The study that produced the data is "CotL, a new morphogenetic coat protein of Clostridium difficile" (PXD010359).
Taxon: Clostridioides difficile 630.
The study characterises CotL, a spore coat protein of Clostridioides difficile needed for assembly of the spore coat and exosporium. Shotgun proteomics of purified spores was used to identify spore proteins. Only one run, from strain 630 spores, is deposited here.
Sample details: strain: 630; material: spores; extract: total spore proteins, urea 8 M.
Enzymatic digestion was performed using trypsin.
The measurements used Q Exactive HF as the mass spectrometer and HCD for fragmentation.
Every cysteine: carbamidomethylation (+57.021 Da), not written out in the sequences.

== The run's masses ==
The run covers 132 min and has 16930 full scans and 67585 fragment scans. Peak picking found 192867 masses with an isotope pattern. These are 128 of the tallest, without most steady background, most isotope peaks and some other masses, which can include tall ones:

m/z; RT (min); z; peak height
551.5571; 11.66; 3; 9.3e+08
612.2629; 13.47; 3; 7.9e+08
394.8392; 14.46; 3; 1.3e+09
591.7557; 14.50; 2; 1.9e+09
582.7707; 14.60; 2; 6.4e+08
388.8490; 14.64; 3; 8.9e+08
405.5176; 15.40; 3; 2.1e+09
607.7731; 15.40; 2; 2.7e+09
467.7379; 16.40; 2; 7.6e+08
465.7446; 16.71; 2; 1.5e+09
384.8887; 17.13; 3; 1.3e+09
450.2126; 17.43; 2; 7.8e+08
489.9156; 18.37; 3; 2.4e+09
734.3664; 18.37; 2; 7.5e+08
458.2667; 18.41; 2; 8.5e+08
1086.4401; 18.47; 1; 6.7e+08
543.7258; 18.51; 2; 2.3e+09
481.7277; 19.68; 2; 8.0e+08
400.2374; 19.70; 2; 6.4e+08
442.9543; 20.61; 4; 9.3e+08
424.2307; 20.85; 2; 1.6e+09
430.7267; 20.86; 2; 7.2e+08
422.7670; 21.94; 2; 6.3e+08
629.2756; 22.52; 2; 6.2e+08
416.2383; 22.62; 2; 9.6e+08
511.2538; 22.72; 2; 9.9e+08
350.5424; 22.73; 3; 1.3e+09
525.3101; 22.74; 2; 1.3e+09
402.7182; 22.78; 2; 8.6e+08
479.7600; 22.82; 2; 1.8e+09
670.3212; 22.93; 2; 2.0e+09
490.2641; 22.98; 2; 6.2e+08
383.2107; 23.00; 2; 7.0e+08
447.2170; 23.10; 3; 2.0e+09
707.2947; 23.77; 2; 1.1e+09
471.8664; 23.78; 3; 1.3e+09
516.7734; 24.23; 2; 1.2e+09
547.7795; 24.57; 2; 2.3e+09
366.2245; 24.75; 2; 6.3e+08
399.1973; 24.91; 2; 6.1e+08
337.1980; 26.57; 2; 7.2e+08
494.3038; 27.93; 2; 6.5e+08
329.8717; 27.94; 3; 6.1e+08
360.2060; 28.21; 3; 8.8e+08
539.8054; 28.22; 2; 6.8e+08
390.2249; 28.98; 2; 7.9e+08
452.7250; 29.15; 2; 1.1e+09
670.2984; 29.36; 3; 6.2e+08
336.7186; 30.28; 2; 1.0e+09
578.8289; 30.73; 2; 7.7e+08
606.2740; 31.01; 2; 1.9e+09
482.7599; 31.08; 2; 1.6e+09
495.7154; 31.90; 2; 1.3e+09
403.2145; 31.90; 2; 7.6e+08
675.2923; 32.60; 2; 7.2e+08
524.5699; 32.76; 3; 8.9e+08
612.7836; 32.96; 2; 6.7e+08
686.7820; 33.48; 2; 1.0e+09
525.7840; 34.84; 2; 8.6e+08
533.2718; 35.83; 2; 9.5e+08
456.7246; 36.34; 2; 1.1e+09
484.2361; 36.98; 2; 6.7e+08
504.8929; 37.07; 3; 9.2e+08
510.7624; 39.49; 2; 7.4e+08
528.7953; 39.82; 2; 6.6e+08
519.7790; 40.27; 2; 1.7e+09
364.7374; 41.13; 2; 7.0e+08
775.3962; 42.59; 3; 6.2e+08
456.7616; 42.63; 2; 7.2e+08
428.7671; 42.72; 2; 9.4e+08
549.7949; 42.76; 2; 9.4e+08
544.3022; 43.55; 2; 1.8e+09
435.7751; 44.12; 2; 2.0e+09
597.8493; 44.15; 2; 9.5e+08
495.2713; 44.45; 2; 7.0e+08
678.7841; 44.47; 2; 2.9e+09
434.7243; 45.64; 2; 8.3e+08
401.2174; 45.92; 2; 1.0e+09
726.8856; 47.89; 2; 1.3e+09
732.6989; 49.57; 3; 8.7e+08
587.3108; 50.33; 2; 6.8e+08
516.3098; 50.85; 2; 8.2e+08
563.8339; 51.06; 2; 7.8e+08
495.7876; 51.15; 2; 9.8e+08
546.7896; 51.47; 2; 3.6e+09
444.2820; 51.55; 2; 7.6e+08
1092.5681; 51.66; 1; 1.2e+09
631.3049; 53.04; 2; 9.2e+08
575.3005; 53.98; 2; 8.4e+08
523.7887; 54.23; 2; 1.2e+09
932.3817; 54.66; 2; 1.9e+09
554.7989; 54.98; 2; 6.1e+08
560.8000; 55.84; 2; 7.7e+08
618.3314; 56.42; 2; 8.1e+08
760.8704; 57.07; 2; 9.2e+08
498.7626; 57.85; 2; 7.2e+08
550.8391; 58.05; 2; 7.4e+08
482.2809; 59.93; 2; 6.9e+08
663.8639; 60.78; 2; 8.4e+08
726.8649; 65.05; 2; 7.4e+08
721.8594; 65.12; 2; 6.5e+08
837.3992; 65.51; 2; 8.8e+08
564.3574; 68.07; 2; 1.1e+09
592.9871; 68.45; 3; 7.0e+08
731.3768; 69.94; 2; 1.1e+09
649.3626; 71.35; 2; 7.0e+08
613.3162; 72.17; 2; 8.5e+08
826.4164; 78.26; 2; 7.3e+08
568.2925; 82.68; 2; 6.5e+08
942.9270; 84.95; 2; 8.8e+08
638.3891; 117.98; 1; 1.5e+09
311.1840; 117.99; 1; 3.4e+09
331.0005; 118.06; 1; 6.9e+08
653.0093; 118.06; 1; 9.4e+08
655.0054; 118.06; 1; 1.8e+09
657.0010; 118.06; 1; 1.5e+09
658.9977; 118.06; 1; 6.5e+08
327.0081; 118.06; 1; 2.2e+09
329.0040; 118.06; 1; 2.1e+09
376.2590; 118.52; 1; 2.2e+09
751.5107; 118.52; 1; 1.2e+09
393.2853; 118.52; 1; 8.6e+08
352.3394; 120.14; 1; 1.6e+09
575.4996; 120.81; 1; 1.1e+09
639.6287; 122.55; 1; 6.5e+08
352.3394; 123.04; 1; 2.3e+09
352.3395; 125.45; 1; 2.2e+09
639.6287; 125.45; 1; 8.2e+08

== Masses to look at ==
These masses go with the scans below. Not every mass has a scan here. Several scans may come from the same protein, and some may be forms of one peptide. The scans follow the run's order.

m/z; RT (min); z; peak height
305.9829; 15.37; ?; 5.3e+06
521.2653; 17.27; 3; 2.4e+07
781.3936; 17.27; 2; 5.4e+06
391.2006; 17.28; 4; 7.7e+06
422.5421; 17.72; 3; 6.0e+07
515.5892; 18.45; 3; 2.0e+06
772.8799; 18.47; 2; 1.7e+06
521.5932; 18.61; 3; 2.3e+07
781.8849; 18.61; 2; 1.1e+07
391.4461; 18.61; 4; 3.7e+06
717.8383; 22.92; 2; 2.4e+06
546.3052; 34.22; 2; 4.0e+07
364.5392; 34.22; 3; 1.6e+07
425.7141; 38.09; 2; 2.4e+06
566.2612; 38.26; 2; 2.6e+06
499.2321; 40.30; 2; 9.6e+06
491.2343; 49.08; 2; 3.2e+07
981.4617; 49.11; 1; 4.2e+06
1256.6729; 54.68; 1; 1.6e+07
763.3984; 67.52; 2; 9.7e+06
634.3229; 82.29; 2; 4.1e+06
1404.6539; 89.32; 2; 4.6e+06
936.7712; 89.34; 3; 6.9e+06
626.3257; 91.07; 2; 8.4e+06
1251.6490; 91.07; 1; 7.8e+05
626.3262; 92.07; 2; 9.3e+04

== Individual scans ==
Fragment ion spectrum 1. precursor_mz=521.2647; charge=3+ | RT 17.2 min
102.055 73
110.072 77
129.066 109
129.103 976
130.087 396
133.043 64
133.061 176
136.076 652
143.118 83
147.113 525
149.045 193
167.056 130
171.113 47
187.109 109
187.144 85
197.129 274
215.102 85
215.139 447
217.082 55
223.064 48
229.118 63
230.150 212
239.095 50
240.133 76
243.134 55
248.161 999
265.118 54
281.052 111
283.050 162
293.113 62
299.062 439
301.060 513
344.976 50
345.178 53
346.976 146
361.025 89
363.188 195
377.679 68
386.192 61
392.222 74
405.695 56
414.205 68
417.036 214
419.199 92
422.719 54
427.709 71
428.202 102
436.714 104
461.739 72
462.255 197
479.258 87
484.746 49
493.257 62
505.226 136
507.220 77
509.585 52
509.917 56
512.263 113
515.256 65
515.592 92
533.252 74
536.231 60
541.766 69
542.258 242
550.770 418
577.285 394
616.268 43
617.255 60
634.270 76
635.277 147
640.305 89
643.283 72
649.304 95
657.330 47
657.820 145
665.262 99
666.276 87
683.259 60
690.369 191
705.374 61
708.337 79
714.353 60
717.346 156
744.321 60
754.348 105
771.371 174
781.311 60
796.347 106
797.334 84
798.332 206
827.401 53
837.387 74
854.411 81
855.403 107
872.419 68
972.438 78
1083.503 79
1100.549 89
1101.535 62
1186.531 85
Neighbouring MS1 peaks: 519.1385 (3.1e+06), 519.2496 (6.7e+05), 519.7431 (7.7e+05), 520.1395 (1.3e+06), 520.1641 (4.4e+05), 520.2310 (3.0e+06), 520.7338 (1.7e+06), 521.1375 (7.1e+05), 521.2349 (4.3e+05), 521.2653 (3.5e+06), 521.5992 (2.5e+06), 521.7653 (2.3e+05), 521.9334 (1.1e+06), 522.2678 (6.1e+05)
Explained peaks:
- 147.113: y(1) +K
- 248.161: y(2) +T
- 363.188: y(3) +D
- 462.255: y(4) +V
- 577.285: y(5) +D
- 690.369: y(6) +L
- 717.346: y(13)^2
- 657.330: b(5)
- 714.353: b(6) +G
- 771.371: b(7) +G
- 386.192: b(7)^2
- 872.419: b(8) +T
- 436.714: b(8)^2
- 493.257: b(9)^2 +L
- 1100.549: b(10) +D
- 550.770: b(10)^2
- 657.820: b(12)^2 +VD
- 708.337: b(13)^2 +T
- 129.103: y(1)-H2O
- 130.087: y(1)-NH3
- 345.178: y(3)-H2O
- 240.133: b(2)-H2O
- 640.305: b(5)-NH3
- 754.348: b(7)-NH3
- 377.679: b(7)-NH3^2
- 854.411: b(8)-H2O
- 855.403: b(8)-NH3
- 427.709: b(8)-H2O^2
- 428.202: b(8)-NH3^2
- 484.746: b(9)-NH3^2
- 1083.503: b(10)-NH3
- 541.766: b(10)-H2O^2
- 542.258: b(10)-NH3^2
- 649.304: b(12)-NH3^2
- 230.150: a(2)
- 515.256: prec-H2O^3
- 515.592: prec-NH3^3
- 187.109: internal DV-CO
- 187.144: internal TL-CO
- 197.129: internal TL-H2O
- 215.102: internal DV
- 215.139: internal TL
- 217.082: internal DT
- 229.118: internal LD
- 102.055: Imm-E
Assignment: KERENGGTLDVDTK, 99%
Source protein: Formate acetyltransferase (plfB, Q189V5)

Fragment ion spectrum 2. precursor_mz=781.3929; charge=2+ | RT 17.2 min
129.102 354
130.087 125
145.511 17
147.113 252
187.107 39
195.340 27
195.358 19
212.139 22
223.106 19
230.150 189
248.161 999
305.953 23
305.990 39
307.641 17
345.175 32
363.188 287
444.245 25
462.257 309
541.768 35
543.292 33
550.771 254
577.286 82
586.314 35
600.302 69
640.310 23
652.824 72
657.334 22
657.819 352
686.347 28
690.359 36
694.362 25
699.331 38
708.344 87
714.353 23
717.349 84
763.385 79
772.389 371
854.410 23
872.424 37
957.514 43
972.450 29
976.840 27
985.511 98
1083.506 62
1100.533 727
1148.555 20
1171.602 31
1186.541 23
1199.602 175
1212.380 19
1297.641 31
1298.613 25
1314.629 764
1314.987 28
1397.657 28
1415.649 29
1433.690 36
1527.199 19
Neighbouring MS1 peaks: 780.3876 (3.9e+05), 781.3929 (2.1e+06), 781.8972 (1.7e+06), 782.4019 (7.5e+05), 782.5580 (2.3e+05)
Same neutral mass as scan 1, at another charge and at about the same time. The peaks in common include scan 1's b(12)^2, b(13)^2, y(1), y(2), y(3), y(4), y(5) and y(13)^2.
Explained peaks:
- 147.113: y(1) +K
- 248.161: y(2) +T
- 363.188: y(3) +D
- 462.257: y(4) +V
- 577.286: y(5) +D
- 1148.555: y(11)
- 652.824: y(12)^2 +R
- 1433.690: y(13) +E
- 717.349: y(13)^2
- 543.292: b(4)
- 657.334: b(5) +N
- 714.353: b(6) +G
- 872.424: b(8) +GT
- 985.511: b(9) +L
- 1100.533: b(10) +D
- 550.771: b(10)^2
- 1199.602: b(11) +V
- 600.302: b(11)^2
- 1314.629: b(12) +D
- 657.819: b(12)^2
- 708.344: b(13)^2 +T
- 129.102: y(1)-H2O
- 130.087: y(1)-NH3
- 345.175: y(3)-H2O
- 444.245: y(4)-H2O
- 640.310: b(5)-NH3
- 854.410: b(8)-H2O
- 1083.506: b(10)-NH3
- 541.768: b(10)-H2O^2
- 1397.657: b(13)-H2O
- 699.331: b(13)-H2O^2
- 230.150: a(2)
- 957.514: a(9)
- 1171.602: a(11)
- 772.389: prec-H2O^2
Assignment: KERENGGTLDVDTK, 99%
Source protein: Formate acetyltransferase (plfB, Q189V5)

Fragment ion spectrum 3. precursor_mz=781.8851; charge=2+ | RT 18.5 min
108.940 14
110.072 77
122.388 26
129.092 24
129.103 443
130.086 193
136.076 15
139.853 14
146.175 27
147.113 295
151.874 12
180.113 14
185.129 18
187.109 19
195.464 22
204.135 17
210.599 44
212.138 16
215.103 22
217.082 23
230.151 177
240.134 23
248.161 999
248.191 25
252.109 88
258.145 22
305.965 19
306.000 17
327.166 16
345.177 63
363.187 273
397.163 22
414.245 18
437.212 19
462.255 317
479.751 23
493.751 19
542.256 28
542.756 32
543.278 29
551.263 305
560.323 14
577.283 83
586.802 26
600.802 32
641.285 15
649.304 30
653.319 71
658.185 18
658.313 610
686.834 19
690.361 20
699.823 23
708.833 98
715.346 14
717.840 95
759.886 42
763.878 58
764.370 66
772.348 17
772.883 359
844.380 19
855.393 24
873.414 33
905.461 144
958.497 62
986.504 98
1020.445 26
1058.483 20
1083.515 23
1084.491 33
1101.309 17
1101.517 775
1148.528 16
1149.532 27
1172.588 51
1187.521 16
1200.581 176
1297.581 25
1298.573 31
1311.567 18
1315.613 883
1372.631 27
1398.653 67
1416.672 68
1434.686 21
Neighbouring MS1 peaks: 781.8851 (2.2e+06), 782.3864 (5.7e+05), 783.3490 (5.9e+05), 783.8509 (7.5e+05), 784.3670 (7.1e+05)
Against scan 1, this peptide measures about 0.98 Da heavier. The peaks in common include scan 1's y(1), y(2), y(3), y(4), y(5) and y(6). Moved by the same mass, divided by the ion's charge: that scan's b(5) to 658.313, b(6) to 715.346, b(7) to 772.348, b(8) to 873.414, b(8)^2 to 437.212.
Explained peaks:
- 147.113: y(1) +K
- 248.161: y(2) +T
- 363.187: y(3) +D
- 462.255: y(4) +V
- 577.283: y(5) +D
- 690.361: y(6) +L
- 905.461: y(9) +GGT
- 1149.532: y(11) +EN[+0.9840]
- 653.319: y(12)^2 +R
- 1434.686: y(13) +E
- 717.840: y(13)^2
- 258.145: b(2) +KE
- 414.245: b(3) +R
- 658.313: b(5) +EN[+0.9840]
- 715.346: b(6) +G
- 772.348: b(7) +G
- 873.414: b(8) +T
- 437.212: b(8)^2
- 986.504: b(9) +L
- 493.751: b(9)^2
- 1101.517: b(10) +D
- 551.263: b(10)^2
- 1200.581: b(11) +V
- 600.802: b(11)^2
- 1315.613: b(12) +D
- 1416.672: b(13) +T
- 708.833: b(13)^2
- 129.103: y(1)-H2O
- 130.086: y(1)-NH3
- 345.177: y(3)-H2O
- 240.134: b(2)-H2O
- 641.285: b(5)-NH3
- 855.393: b(8)-H2O
- 1083.515: b(10)-H2O
- 1084.491: b(10)-NH3
- 542.256: b(10)-H2O^2
- 542.756: b(10)-NH3^2
- 1298.573: b(12)-NH3
- 649.304: b(12)-H2O^2
- 1398.653: b(13)-H2O
- 699.823: b(13)-H2O^2
- 230.151: a(2)
- 958.497: a(9)
- 1172.588: a(11)
- 772.883: prec-H2O^2
- 187.109: internal DV-CO
- 215.103: internal DV
- 217.082: internal DT
Assignment: KEREN[+0.9840]GGTLDVDTK, 99%
Source protein: Formate acetyltransferase (plfB, Q189V5)

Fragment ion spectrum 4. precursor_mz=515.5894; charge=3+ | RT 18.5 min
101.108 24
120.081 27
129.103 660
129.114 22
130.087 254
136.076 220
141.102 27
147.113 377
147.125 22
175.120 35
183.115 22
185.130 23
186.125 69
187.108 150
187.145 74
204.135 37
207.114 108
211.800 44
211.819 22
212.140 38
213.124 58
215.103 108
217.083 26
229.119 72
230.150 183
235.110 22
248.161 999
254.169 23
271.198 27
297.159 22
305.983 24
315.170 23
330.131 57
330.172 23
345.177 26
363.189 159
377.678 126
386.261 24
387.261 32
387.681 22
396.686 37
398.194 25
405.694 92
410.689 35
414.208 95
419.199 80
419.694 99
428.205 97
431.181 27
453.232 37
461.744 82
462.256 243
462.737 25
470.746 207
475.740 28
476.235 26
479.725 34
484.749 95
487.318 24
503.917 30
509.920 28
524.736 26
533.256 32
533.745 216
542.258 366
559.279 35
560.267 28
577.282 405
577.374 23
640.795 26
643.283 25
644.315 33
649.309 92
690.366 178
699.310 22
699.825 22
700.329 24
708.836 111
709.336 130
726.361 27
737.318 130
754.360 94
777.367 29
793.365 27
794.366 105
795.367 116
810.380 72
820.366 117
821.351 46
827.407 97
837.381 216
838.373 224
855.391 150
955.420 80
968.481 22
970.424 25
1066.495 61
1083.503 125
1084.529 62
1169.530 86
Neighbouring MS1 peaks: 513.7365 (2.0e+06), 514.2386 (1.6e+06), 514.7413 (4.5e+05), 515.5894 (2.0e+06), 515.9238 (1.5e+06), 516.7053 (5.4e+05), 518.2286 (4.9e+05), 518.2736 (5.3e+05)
Against scan 2, this peptide measures about 17.02 Da lighter. Shared peaks include that scan's y(1), y(2), y(3), y(4) and y(5). Shifted by that mass, divided by the ion's charge: scan 2's b(8) to 855.391, b(9) to 968.481, b(10) to 1083.503, b(10)^2 to 542.258, b(12)^2 to 649.309.
Explained peaks:
- 147.113: y(1) +K
- 248.161: y(2) +T
- 363.189: y(3) +D
- 462.256: y(4) +V
- 577.282: y(5) +D
- 690.366: y(6) +L
- 453.232: y(9)^2 +GGT
- 644.315: y(12)^2 +REN[-17.0265]
- 708.836: y(13)^2 +E
- 754.360: b(7)
- 377.678: b(7)^2
- 855.391: b(8) +T
- 428.205: b(8)^2
- 968.481: b(9) +L
- 484.749: b(9)^2
- 1083.503: b(10) +D
- 542.258: b(10)^2
- 649.309: b(12)^2 +VD
- 699.825: b(13)^2 +T
- 129.103: y(1)-H2O
- 130.087: y(1)-NH3
- 345.177: y(3)-H2O
- 559.279: y(5)-H2O
- 560.267: y(5)-NH3
- 700.329: y(13)-NH3^2
- 737.318: b(7)-NH3
- 837.381: b(8)-H2O
- 838.373: b(8)-NH3
- 419.199: b(8)-H2O^2
- 419.694: b(8)-NH3^2
- 475.740: b(9)-H2O^2
- 476.235: b(9)-NH3^2
- 1066.495: b(10)-NH3
- 533.256: b(10)-H2O^2
- 533.745: b(10)-NH3^2
- 640.795: b(12)-NH3^2
- 101.108: a(1)
- 230.150: a(2)
- 827.407: a(8)
- 509.920: prec-NH3^3
- 187.108: internal DV-CO
- 215.103: internal DV
- 217.083: internal DT
- 229.119: internal LD
- 330.131: internal DVD
- 431.181: internal DVDT
- 129.114: Imm-R
- 709.336: y(13)^2 iso1
Assignment: KEREN[-17.0265]GGTLDVDTK, 70%
Source protein: Formate acetyltransferase (plfB, Q189V5), if the peptide is right

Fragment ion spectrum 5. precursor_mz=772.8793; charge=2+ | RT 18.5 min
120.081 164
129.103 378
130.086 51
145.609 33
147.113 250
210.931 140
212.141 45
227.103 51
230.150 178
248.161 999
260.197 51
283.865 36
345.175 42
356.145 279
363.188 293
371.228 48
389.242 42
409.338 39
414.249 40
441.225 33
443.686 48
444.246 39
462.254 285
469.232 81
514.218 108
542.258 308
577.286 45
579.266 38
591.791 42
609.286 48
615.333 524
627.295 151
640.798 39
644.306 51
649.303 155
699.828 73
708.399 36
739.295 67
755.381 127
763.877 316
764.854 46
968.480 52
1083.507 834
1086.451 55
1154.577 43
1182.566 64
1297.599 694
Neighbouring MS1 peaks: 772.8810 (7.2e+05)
Against scan 2, this peptide measures about 17.03 Da lighter. Shared peaks include that scan's y(1), y(2), y(3), y(4) and y(5). Shifted by that mass, divided by the ion's charge: scan 2's b(9) to 968.480, b(10) to 1083.507, b(10)^2 to 542.258, b(11) to 1182.566, b(11)^2 to 591.791.
Explained peaks:
- 147.113: y(1) +K
- 248.161: y(2) +T
- 363.188: y(3) +D
- 462.254: y(4) +V
- 577.286: y(5) +D
- 644.306: y(12)^2
- 414.249: b(3) +KER
- 968.480: b(9)
- 1083.507: b(10) +D
- 542.258: b(10)^2
- 1182.566: b(11) +V
- 591.791: b(11)^2
- 1297.599: b(12) +D
- 649.303: b(12)^2
- 699.828: b(13)^2 +T
- 129.103: y(1)-H2O
- 130.086: y(1)-NH3
- 345.175: y(3)-H2O
- 444.246: y(4)-H2O
- 640.798: b(12)-NH3^2
- 230.150: a(2)
- 1154.577: a(11)
- 763.877: prec-H2O^2
Assignment: KEREN[-17.0265]GGTLDVDTK, 65%
Source protein: Formate acetyltransferase (plfB, Q189V5), if the peptide is right

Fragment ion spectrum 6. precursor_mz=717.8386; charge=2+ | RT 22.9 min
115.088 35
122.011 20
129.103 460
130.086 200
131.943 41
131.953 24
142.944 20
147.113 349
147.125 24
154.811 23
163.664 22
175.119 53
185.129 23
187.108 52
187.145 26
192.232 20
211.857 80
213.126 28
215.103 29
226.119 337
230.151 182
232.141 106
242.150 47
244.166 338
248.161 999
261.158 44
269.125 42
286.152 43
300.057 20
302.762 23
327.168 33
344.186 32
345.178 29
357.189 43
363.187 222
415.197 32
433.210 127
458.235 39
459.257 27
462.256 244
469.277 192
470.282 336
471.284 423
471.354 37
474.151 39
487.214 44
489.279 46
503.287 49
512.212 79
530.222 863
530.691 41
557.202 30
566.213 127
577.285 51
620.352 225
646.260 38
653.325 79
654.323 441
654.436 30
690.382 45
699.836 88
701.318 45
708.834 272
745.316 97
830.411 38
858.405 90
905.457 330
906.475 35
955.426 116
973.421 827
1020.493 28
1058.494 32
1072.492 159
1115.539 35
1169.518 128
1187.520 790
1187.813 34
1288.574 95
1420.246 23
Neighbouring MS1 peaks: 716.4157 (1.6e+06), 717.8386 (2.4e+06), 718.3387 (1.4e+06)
Relative to scan 3, the neutral mass is about 128.09 Da lighter. Shared peaks include scan 3's y(1), y(2), y(3), y(4), y(5), y(9) and y(12)^2. Moved by the same mass: scan 3's b(3) to 286.152 (b(2) here), b(5) to 530.222 (b(4) here), b(8) to 745.316 (b(7) here), b(9) to 858.405 (b(8) here), b(10) to 973.421 (b(9) here).
Explained peaks:
- 147.113: y(1) +K
- 248.161: y(2) +T
- 363.187: y(3) +D
- 462.256: y(4) +V
- 577.285: y(5) +D
- 905.457: y(9)
- 1020.493: y(10) +N[+0.9840]
- 653.325: y(12)^2 +RE
- 286.152: b(2) +ER
- 415.197: b(3) +E
- 530.222: b(4) +N[+0.9840]
- 745.316: b(7) +GGT
- 858.405: b(8) +L
- 973.421: b(9) +D
- 487.214: b(9)^2
- 1072.492: b(10) +V
- 1187.520: b(11) +D
- 1288.574: b(12) +T
- 129.103: y(1)-H2O
- 130.086: y(1)-NH3
- 230.151: y(2)-H2O
- 345.178: y(3)-H2O
- 269.125: b(2)-NH3
- 512.212: b(4)-H2O
- 955.426: b(9)-H2O
- 1169.518: b(11)-H2O
- 708.834: prec-H2O^2
- 187.108: internal DV-CO
- 215.103: internal DV
Assignment: EREN[+0.9840]GGTLDVDTK, 99%
Source protein: Formate acetyltransferase (plfB, Q189V5)

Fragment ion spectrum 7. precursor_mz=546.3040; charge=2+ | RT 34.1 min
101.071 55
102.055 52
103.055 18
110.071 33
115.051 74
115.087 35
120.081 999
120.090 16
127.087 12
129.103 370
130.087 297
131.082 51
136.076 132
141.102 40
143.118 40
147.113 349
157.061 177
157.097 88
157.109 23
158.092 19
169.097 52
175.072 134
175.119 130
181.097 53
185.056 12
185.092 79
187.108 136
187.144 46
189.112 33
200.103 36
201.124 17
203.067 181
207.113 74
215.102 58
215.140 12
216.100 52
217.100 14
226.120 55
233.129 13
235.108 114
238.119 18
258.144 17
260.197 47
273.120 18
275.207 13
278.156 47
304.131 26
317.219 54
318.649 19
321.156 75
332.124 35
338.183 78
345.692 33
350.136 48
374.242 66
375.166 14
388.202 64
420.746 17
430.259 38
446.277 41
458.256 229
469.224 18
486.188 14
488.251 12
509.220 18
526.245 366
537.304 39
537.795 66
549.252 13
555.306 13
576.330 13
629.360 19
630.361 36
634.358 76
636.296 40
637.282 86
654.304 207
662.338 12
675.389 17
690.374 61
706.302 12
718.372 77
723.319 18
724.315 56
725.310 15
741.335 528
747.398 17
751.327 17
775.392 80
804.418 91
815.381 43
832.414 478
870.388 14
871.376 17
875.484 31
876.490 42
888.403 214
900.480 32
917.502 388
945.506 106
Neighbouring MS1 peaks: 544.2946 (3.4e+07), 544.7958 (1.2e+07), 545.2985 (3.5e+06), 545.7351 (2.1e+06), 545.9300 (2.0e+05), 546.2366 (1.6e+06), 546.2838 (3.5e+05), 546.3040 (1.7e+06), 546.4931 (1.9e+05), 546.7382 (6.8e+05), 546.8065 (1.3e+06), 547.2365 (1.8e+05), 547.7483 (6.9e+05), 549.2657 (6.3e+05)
Explained peaks:
- 147.113: y(1) +K
- 260.197: y(2) +I
- 317.219: y(3) +G
- 374.242: y(4) +G
- 537.304: y(5) +Y
- 634.358: y(6) +P
- 458.256: b(4)
- 555.306: b(5) +P
- 278.156: b(5)^2
- 718.372: b(6) +Y
- 775.392: b(7) +G
- 388.202: b(7)^2
- 832.414: b(8) +G
- 945.506: b(9) +I
- 129.103: y(1)-H2O
- 130.087: y(1)-NH3
- 815.381: b(8)-NH3
- 430.259: a(4)
- 690.374: a(6)
- 747.398: a(7)
- 804.418: a(8)
- 917.502: a(9)
- 537.795: prec-NH3^2
- 375.166: internal PYGG
- 488.251: internal PYGGI
- 136.076: Imm-Y
Assignment: RAVMPYGGIK, 99%
Source protein: Formate acetyltransferase (plfB, Q189V5)

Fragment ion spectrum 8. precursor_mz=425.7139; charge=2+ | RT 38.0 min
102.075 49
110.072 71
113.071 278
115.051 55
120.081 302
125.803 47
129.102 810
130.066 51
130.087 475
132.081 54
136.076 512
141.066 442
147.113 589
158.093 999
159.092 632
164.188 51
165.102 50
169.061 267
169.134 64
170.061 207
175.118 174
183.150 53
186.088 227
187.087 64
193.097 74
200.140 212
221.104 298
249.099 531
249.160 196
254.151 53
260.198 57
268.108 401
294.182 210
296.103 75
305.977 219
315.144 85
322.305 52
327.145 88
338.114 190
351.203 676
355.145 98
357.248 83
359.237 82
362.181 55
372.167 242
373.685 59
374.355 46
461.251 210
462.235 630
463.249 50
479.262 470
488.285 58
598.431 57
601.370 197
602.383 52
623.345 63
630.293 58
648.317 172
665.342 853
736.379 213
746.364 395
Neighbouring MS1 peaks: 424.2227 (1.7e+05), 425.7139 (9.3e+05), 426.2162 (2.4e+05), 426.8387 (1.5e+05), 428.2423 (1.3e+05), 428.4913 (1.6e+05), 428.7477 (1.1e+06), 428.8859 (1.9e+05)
Explained peaks:
- 147.113: y(1) +K
- 294.182: y(2) +F
- 351.203: y(3) +G
- 479.262: y(4) +Q
- 665.342: y(5) +W
- 736.379: y(6) +A
- 186.088: b(2) +NA
- 372.167: b(3) +W
- 129.102: y(1)-H2O
- 130.087: y(1)-NH3
- 461.251: y(4)-H2O
- 462.235: y(4)-NH3
- 648.317: y(5)-NH3
- 169.061: b(2)-NH3
- 355.145: b(3)-NH3
- 158.093: a(2)
- 315.144: internal WQ
- 120.081: Imm-F
- 159.092: Imm-W
Assignment: NAWQGFK, 99%
Source protein: Formate acetyltransferase (plfB, Q189V5)

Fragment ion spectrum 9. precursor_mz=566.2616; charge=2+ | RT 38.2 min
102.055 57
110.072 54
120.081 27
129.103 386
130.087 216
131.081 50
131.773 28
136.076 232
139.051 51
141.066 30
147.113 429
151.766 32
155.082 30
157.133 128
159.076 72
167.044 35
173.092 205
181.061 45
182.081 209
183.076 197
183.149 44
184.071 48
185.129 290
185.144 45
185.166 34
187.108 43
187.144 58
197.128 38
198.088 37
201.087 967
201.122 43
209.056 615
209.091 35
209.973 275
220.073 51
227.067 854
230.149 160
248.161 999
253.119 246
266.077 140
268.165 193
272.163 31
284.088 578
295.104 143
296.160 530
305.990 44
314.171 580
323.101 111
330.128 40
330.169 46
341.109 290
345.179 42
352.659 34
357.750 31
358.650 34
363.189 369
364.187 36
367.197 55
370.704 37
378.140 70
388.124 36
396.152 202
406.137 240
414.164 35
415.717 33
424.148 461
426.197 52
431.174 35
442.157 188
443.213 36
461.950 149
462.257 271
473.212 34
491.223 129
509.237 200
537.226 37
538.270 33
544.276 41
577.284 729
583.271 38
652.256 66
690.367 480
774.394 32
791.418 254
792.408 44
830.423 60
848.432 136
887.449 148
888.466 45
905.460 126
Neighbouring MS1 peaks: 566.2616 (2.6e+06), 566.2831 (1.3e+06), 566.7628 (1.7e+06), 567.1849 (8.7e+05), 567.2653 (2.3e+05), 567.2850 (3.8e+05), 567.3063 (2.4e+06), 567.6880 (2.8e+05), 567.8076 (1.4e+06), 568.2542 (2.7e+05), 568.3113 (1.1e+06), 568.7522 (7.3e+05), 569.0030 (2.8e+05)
Against scan 2, the neutral mass is about 430.26 Da lighter. Shared peaks include scan 2's y(1), y(2), y(3), y(4) and y(5). Shifted by that mass: scan 2's b(5) to 227.067 (b(2) here), b(6) to 284.088 (b(3) here), b(8) to 442.157 (b(5) here).
Explained peaks:
- 147.113: y(1) +K
- 248.161: y(2) +T
- 363.189: y(3) +D
- 462.257: y(4) +V
- 577.284: y(5) +D
- 690.367: y(6) +L
- 791.418: y(7) +T
- 848.432: y(8) +G
- 905.460: y(9) +G
- 227.067: b(2) +EN[-17.0265]
- 284.088: b(3) +G
- 341.109: b(4) +G
- 442.157: b(5) +T
- 129.103: y(1)-H2O
- 130.087: y(1)-NH3
- 230.149: y(2)-H2O
- 345.179: y(3)-H2O
- 774.394: y(7)-NH3
- 830.423: y(8)-H2O
- 415.717: y(8)-H2O^2
- 887.449: y(9)-H2O
- 209.056: b(2)-H2O
- 266.077: b(3)-H2O
- 323.101: b(4)-H2O
- 424.148: b(5)-H2O
- 537.226: b(6)-H2O
- 652.256: b(7)-H2O
- 102.055: a(1)
- 414.164: a(5)
- 131.081: internal GT-CO
- 141.066: internal GT-H2O
- 159.076: internal GT
- 272.163: internal GTL
- 330.128: internal DVD
- 330.169: internal TLD
- 443.213: internal LDVD
Assignment: EN[-17.0265]GGTLDVDTK, 75%
Source protein: Formate acetyltransferase (plfB, Q189V5), if the peptide is right

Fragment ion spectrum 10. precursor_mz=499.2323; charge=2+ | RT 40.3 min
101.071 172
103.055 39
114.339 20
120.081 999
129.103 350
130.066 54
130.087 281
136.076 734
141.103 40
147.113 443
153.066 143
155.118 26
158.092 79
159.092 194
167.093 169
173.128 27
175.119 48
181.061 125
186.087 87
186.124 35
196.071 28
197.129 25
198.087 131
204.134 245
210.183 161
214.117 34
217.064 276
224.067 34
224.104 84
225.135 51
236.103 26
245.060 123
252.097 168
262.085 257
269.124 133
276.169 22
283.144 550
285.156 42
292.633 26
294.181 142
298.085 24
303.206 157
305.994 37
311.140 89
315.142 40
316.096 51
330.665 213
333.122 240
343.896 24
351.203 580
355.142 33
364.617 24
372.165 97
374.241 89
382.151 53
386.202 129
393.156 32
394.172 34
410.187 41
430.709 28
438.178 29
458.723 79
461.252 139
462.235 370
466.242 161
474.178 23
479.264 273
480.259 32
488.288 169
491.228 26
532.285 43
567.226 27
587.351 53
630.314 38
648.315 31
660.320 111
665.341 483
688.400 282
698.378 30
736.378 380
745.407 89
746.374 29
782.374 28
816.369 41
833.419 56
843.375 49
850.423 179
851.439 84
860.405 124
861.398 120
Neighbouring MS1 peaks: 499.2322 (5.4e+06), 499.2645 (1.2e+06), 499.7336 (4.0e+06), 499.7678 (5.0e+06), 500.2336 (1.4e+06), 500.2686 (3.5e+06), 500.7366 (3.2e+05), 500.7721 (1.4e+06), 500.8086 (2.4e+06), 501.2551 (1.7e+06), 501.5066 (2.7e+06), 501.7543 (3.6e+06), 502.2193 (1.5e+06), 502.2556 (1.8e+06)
Relative to scan 8, this peptide measures about 147.04 Da heavier. Shared peaks include that scan's y(1), y(2), y(3), y(4), y(5) and y(6). Shifted by that mass: scan 8's b(2) to 333.122 (b(3) here).
Explained peaks:
- 147.113: y(1) +K
- 294.181: y(2) +F
- 351.203: y(3) +G
- 479.264: y(4) +Q
- 665.341: y(5) +W
- 736.378: y(6) +A
- 850.423: y(7) +N
- 262.085: b(2) +M[+15.9949]N
- 333.122: b(3) +A
- 129.103: y(1)-H2O
- 130.087: y(1)-NH3
- 276.169: y(2)-H2O
- 461.252: y(4)-H2O
- 462.235: y(4)-NH3
- 648.315: y(5)-NH3
- 198.087: b(2)-CH4SO
- 245.060: b(2)-NH3
- 269.124: b(3)-CH4SO
- 316.096: b(3)-NH3
- 158.092: internal NA-CO
- 186.087: internal NA
- 372.165: internal NAW
- 101.071: Imm-Q
- 120.081: Imm-F
- 159.092: Imm-W
Assignment: M[+15.9949]NAWQGFK, 99%
Source protein: Formate acetyltransferase (plfB, Q189V5)

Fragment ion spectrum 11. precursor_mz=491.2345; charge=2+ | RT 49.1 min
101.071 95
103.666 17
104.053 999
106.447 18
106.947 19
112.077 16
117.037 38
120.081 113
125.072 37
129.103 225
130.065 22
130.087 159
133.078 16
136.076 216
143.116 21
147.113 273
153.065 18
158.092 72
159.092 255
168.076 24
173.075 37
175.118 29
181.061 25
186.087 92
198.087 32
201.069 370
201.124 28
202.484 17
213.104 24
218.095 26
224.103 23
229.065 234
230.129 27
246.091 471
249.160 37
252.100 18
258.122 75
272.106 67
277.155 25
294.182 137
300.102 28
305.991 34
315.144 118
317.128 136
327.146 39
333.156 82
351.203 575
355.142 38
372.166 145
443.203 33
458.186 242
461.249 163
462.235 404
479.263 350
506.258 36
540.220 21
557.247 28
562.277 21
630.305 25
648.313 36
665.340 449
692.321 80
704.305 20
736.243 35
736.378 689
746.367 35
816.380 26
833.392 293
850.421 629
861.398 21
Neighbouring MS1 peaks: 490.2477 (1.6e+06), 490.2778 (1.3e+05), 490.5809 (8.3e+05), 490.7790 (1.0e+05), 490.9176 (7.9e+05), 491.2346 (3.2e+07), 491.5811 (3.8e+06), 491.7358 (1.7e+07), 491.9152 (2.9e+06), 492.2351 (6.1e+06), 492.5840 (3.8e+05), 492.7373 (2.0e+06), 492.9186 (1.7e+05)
Against scan 10, this peptide measures about 16.00 Da lighter. Shared peaks include scan 10's y(1), y(2), y(3), y(4), y(5), y(6) and y(7). Moved by the same mass: that scan's b(2) to 246.091, b(3) to 317.128.
Explained peaks:
- 147.113: y(1) +K
- 294.182: y(2) +F
- 351.203: y(3) +G
- 479.263: y(4) +Q
- 665.340: y(5) +W
- 736.378: y(6) +A
- 850.421: y(7) +N
- 246.091: b(2) +MN
- 317.128: b(3) +A
- 129.103: y(1)-H2O
- 130.087: y(1)-NH3
- 277.155: y(2)-NH3
- 461.249: y(4)-H2O
- 462.235: y(4)-NH3
- 648.313: y(5)-NH3
- 833.392: y(7)-NH3
- 229.065: b(2)-NH3
- 300.102: b(3)-NH3
- 218.095: a(2)
- 158.092: internal NA-CO
- 186.087: internal NA
- 230.129: internal AW-CO
- 258.122: internal AW
- 315.144: internal WQ
- 333.156: internal QGF
- 372.166: internal NAW
- 443.203: internal AWQG
- 101.071: Imm-Q
- 104.053: Imm-M
- 120.081: Imm-F
- 159.092: Imm-W
Assignment: MNAWQGFK, 99%
Source protein: Formate acetyltransferase (plfB, Q189V5)

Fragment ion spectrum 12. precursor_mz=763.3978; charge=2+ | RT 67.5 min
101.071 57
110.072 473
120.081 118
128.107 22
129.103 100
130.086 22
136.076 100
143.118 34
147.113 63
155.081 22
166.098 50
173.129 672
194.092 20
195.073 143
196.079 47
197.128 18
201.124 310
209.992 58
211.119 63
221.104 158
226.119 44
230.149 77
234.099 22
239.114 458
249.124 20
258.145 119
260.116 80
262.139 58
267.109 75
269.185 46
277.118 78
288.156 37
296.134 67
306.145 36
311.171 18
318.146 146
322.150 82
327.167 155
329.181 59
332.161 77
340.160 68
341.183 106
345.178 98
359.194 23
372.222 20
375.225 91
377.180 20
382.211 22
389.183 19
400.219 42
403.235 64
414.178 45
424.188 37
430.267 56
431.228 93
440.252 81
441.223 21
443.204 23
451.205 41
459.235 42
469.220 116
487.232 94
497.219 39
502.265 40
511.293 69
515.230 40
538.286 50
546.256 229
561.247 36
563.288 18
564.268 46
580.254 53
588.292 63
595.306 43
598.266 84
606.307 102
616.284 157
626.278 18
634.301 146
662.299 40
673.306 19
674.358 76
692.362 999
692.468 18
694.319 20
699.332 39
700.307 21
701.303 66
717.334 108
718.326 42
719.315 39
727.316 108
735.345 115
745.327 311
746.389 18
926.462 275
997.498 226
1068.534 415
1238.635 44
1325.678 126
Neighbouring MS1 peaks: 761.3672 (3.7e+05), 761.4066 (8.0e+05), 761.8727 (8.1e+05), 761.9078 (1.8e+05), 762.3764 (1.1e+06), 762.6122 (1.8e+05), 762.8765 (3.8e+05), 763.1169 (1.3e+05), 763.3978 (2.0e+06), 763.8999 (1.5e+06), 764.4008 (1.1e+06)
Explained peaks:
- 147.113: y(1) +K
- 262.139: y(2) +D
- 375.225: y(3) +L
- 538.286: y(4) +Y
- 595.306: y(5) +G
- 692.362: y(6) +P
- 926.462: y(8) +YA
- 997.498: y(9) +A
- 1068.534: y(10) +A
- 1238.635: y(12) +GI
- 1325.678: y(13) +S
- 201.124: b(2) +TV
- 288.156: b(3) +S
- 345.178: b(4) +G
- 129.103: y(1)-H2O
- 130.086: y(1)-NH3
- 674.358: y(6)-H2O
- 327.167: b(4)-H2O
- 440.252: b(5)-H2O
- 511.293: b(6)-H2O
- 173.129: a(2)
- 155.081: internal PG
- 226.119: internal APG
- 258.145: internal SGI
- 306.145: internal AAY
- 318.146: internal PGY
- 329.181: internal SGIA
- 332.161: internal YAP
- 377.180: internal AAYA
- 389.183: internal YAPG
- 431.228: internal PGYL
- 546.256: internal PGYLD
- 136.076: Imm-Y
Assignment: TVSGIAAYAPGYLDK, 99%
Source protein: Formate acetyltransferase (plfB, Q189V5)

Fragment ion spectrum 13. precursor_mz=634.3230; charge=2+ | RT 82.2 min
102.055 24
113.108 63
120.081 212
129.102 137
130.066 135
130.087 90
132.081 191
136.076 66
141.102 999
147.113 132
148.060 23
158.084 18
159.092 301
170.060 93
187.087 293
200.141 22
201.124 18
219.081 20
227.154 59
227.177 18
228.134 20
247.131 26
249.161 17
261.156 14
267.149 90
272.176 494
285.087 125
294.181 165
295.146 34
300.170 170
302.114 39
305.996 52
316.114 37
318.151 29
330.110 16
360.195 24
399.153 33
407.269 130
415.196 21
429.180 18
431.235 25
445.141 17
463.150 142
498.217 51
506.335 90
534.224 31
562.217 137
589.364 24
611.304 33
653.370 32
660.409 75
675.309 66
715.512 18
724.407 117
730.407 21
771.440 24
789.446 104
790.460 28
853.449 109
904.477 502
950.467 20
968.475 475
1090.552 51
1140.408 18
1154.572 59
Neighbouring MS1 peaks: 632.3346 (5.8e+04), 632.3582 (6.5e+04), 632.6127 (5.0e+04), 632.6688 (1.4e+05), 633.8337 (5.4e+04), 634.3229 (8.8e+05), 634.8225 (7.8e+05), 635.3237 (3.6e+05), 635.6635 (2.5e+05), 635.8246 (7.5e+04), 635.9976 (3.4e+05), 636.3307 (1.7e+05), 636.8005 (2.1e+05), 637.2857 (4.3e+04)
Explained peaks:
- 147.113: y(1) +K
- 294.181: y(2) +F
- 407.269: y(3) +L
- 506.335: y(4) +V
- 653.370: y(5) +M[+15.9949]
- 724.407: y(6) +A
- 853.449: y(7) +E
- 968.475: y(8) +D
- 1154.572: y(9) +W
- 300.170: b(2) +LW
- 415.196: b(3) +D
- 129.102: y(1)-H2O
- 130.087: y(1)-NH3
- 660.409: y(6)-CH4SO
- 789.446: y(7)-CH4SO
- 904.477: y(8)-CH4SO
- 950.467: y(8)-H2O
- 1090.552: y(9)-CH4SO
- 272.176: a(2)
- 316.114: internal DEA
- 318.151: internal AM[+15.9949]V
- 360.195: internal M[+15.9949]VL
- 431.235: internal AM[+15.9949]VL
- 463.150: internal DEAM[+15.9949]
- 102.055: Imm-E
- 120.081: Imm-F
- 159.092: Imm-W
Assignment: LWDEAM[+15.9949]VLFK, 99%
Source protein: Formate acetyltransferase (plfB, Q189V5)

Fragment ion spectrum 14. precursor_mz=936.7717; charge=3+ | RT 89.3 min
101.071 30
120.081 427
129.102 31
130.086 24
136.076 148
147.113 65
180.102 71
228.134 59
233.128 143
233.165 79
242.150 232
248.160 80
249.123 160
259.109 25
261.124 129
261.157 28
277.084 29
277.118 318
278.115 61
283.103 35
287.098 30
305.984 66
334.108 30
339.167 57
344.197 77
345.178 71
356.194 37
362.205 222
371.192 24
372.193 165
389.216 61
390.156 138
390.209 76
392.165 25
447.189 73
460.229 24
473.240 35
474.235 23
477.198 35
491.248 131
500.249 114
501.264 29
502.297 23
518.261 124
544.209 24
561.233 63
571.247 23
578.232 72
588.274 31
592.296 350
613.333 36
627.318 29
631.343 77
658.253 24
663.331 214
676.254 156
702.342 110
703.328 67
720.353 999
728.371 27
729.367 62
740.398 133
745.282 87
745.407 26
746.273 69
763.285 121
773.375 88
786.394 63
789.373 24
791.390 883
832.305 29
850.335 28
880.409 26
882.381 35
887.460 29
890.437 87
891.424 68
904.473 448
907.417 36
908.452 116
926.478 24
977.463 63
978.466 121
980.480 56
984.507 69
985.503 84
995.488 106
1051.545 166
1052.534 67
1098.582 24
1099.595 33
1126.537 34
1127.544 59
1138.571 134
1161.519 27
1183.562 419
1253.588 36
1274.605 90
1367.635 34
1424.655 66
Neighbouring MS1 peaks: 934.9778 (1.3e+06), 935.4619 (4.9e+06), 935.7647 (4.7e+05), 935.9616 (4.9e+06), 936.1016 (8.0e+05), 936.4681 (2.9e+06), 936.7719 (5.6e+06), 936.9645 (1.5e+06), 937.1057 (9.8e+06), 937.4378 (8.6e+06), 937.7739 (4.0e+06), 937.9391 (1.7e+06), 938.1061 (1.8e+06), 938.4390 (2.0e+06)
Explained peaks:
- 147.113: y(1) +K
- 248.160: y(2) +T
- 362.205: y(3) +N
- 491.248: y(4) +E
- 592.296: y(5) +T
- 663.331: y(6) +A
- 720.353: y(7) +G
- 791.390: y(8) +A
- 904.473: y(9) +L
- 1051.545: y(10) +F
- 1138.571: y(11) +S
- 1253.588: y(12) +D
- 1367.635: y(13) +N
- 1424.655: y(14) +G
- 907.417: y(17)^2 +PYE
- 277.118: b(2) +EF
- 390.209: b(3) +I
- 518.261: b(4) +Q
- 631.343: b(5) +L
- 908.452: b(7) +NY
- 995.488: b(8) +S
- 129.102: y(1)-H2O
- 130.086: y(1)-NH3
- 344.197: y(3)-H2O
- 345.178: y(3)-NH3
- 473.240: y(4)-H2O
- 702.342: y(7)-H2O
- 703.328: y(7)-NH3
- 773.375: y(8)-H2O
- 887.460: y(9)-NH3
- 259.109: b(2)-H2O
- 372.193: b(3)-H2O
- 500.249: b(4)-H2O
- 613.333: b(5)-H2O
- 728.371: b(6)-NH3
- 890.437: b(7)-H2O
- 891.424: b(7)-NH3
- 977.463: b(8)-H2O
- 978.466: b(8)-NH3
- 249.123: a(2)
- 228.134: internal LN
- 233.128: internal PY-CO
- 242.150: internal IQ
- 261.124: internal PY
- 278.115: internal NY
- 287.098: internal GND
- 356.194: internal QLN
- 389.216: internal FIQ
- 447.189: internal PYEG
- 477.198: internal SPYE
- 561.233: internal PYEGN
- 676.254: internal PYEGND
- 101.071: Imm-Q
- 120.081: Imm-F
- 136.076: Imm-Y
Assignment: EFIQLNYSPYEGNDSFLAGATENTK, 99%
Source protein: Formate acetyltransferase (plfB, Q189V5)

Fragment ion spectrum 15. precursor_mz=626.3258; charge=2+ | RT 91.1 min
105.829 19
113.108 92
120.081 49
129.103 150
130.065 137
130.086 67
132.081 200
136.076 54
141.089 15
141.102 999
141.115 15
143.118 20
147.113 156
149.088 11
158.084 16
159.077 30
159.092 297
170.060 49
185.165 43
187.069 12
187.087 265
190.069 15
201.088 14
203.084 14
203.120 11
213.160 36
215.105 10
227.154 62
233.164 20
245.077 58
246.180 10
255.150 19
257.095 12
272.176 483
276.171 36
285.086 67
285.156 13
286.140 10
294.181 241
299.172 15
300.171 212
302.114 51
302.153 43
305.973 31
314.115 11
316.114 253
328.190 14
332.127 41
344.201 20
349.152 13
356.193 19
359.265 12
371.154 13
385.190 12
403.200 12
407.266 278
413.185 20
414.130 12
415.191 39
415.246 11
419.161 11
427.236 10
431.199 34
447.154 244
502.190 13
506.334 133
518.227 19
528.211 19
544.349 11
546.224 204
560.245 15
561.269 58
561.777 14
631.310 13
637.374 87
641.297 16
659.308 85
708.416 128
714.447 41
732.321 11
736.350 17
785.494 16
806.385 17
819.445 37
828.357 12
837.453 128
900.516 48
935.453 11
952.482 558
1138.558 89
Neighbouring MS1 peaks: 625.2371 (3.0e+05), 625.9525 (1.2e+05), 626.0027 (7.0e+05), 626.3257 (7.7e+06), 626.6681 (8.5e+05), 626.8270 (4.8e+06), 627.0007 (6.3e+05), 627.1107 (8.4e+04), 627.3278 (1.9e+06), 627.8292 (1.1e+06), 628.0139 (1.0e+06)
Relative to scan 13, this peptide measures about 15.99 Da lighter. The peaks in common include scan 13's b(2), y(1), y(2), y(3) and y(4). Moved by the same mass: scan 13's y(5) to 637.374, y(6) to 708.416, y(7) to 837.453, y(8) to 952.482, y(9) to 1138.558.
Explained peaks:
- 147.113: y(1) +K
- 294.181: y(2) +F
- 407.266: y(3) +L
- 506.334: y(4) +V
- 637.374: y(5) +M
- 708.416: y(6) +A
- 837.453: y(7) +E
- 952.482: y(8) +D
- 1138.558: y(9) +W
- 300.171: b(2) +LW
- 129.103: y(1)-H2O
- 130.086: y(1)-NH3
- 276.171: y(2)-H2O
- 819.445: y(7)-H2O
- 935.453: y(8)-NH3
- 561.269: y(9)-NH3^2
- 272.176: a(2)
- 185.165: internal VL-CO
- 201.088: internal EA
- 203.084: internal AM
- 213.160: internal VL
- 245.077: internal DE
- 302.114: internal WD
- 302.153: internal AMV
- 314.115: internal EAM-H2O
- 316.114: internal DEA
- 332.127: internal EAM
- 344.201: internal MVL
- 431.199: internal EAMV
- 447.154: internal DEAM
- 502.190: internal WDEA
- 120.081: Imm-F
- 159.092: Imm-W
Assignment: LWDEAMVLFK, 99%
Source protein: Formate acetyltransferase (plfB, Q189V5)

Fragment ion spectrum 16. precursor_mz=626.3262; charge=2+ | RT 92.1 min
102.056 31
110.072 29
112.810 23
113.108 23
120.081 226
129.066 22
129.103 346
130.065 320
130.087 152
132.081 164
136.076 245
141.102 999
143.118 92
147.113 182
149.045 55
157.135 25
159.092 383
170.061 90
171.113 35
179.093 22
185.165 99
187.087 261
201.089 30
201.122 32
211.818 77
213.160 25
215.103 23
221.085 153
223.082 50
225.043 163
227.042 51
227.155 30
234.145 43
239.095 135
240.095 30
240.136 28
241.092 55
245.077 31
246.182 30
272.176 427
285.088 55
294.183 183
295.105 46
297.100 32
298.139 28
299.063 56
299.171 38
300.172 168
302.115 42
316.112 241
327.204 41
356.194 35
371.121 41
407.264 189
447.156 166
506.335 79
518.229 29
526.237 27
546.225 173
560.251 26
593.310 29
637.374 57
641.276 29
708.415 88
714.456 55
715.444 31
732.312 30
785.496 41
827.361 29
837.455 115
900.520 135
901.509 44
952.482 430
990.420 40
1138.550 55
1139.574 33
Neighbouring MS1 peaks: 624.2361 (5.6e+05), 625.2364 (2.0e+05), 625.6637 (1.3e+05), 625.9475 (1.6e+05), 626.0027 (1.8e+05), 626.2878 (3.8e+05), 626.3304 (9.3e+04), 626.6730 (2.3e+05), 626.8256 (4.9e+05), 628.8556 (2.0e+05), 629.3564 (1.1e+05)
The same precursor as scan 15. Recurring here: that scan's y(2), y(3), y(4), y(5), y(6), y(7), y(8) and y(9).
Explained peaks:
- 147.113: y(1) +K
- 294.183: y(2) +F
- 407.264: y(3) +L
- 506.335: y(4) +V
- 637.374: y(5) +M
- 708.415: y(6) +A
- 837.455: y(7) +E
- 952.482: y(8) +D
- 1138.550: y(9) +W
- 300.172: b(2) +LW
- 129.103: y(1)-H2O
- 130.087: y(1)-NH3
- 526.237: b(4)-H2O
- 272.176: a(2)
- 316.112: internal DEA
- 447.156: internal DEAM
- 102.056: Imm-E
- 120.081: Imm-F
- 159.092: Imm-W
Assignment: LWDEAMVLFK, 99%
Source protein: Formate acetyltransferase (plfB, Q189V5)

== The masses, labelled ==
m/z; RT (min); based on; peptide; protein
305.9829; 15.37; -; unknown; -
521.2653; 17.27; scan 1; KERENGGTLDVDTK; plfB
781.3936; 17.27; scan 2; KERENGGTLDVDTK; plfB
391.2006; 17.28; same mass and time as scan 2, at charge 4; KERENGGTLDVDTK; plfB
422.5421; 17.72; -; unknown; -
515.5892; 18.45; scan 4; KEREN[-17.0265]GGTLDVDTK (uncertain); plfB, if the peptide is right
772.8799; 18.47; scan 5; KEREN[-17.0265]GGTLDVDTK (uncertain); plfB, if the peptide is right
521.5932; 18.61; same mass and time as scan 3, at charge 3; KEREN[+0.9840]GGTLDVDTK; plfB
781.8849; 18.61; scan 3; KEREN[+0.9840]GGTLDVDTK; plfB
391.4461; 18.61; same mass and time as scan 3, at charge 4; KEREN[+0.9840]GGTLDVDTK; plfB
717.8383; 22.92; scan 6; EREN[+0.9840]GGTLDVDTK; plfB
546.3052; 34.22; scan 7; RAVMPYGGIK; plfB
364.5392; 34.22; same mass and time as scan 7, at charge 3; RAVMPYGGIK; plfB
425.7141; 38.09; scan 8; NAWQGFK; plfB
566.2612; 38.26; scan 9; EN[-17.0265]GGTLDVDTK (uncertain); plfB, if the peptide is right
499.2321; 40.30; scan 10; M[+15.9949]NAWQGFK; plfB
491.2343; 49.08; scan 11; MNAWQGFK; plfB
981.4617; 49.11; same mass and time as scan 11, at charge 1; MNAWQGFK; plfB
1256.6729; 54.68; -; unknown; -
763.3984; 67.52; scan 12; TVSGIAAYAPGYLDK; plfB
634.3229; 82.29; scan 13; LWDEAM[+15.9949]VLFK; plfB
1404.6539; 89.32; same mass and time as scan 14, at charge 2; EFIQLNYSPYEGNDSFLAGATENTK; plfB
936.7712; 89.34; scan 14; EFIQLNYSPYEGNDSFLAGATENTK; plfB
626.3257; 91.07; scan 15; LWDEAMVLFK; plfB
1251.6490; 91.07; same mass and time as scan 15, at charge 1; LWDEAMVLFK; plfB
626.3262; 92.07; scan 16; LWDEAMVLFK; plfB

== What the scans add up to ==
- Scans 1, 2, 3, 6, 7, 8, 10, 11, 12, 13, 14, 15 and 16: 8 peptides of Formate acetyltransferase (plfB, Q189V5). These scans cover residues 1-8, 20-44, 46-84 and 100-109 of its 743 residues. Scans 4, 5 and 9 may belong here too.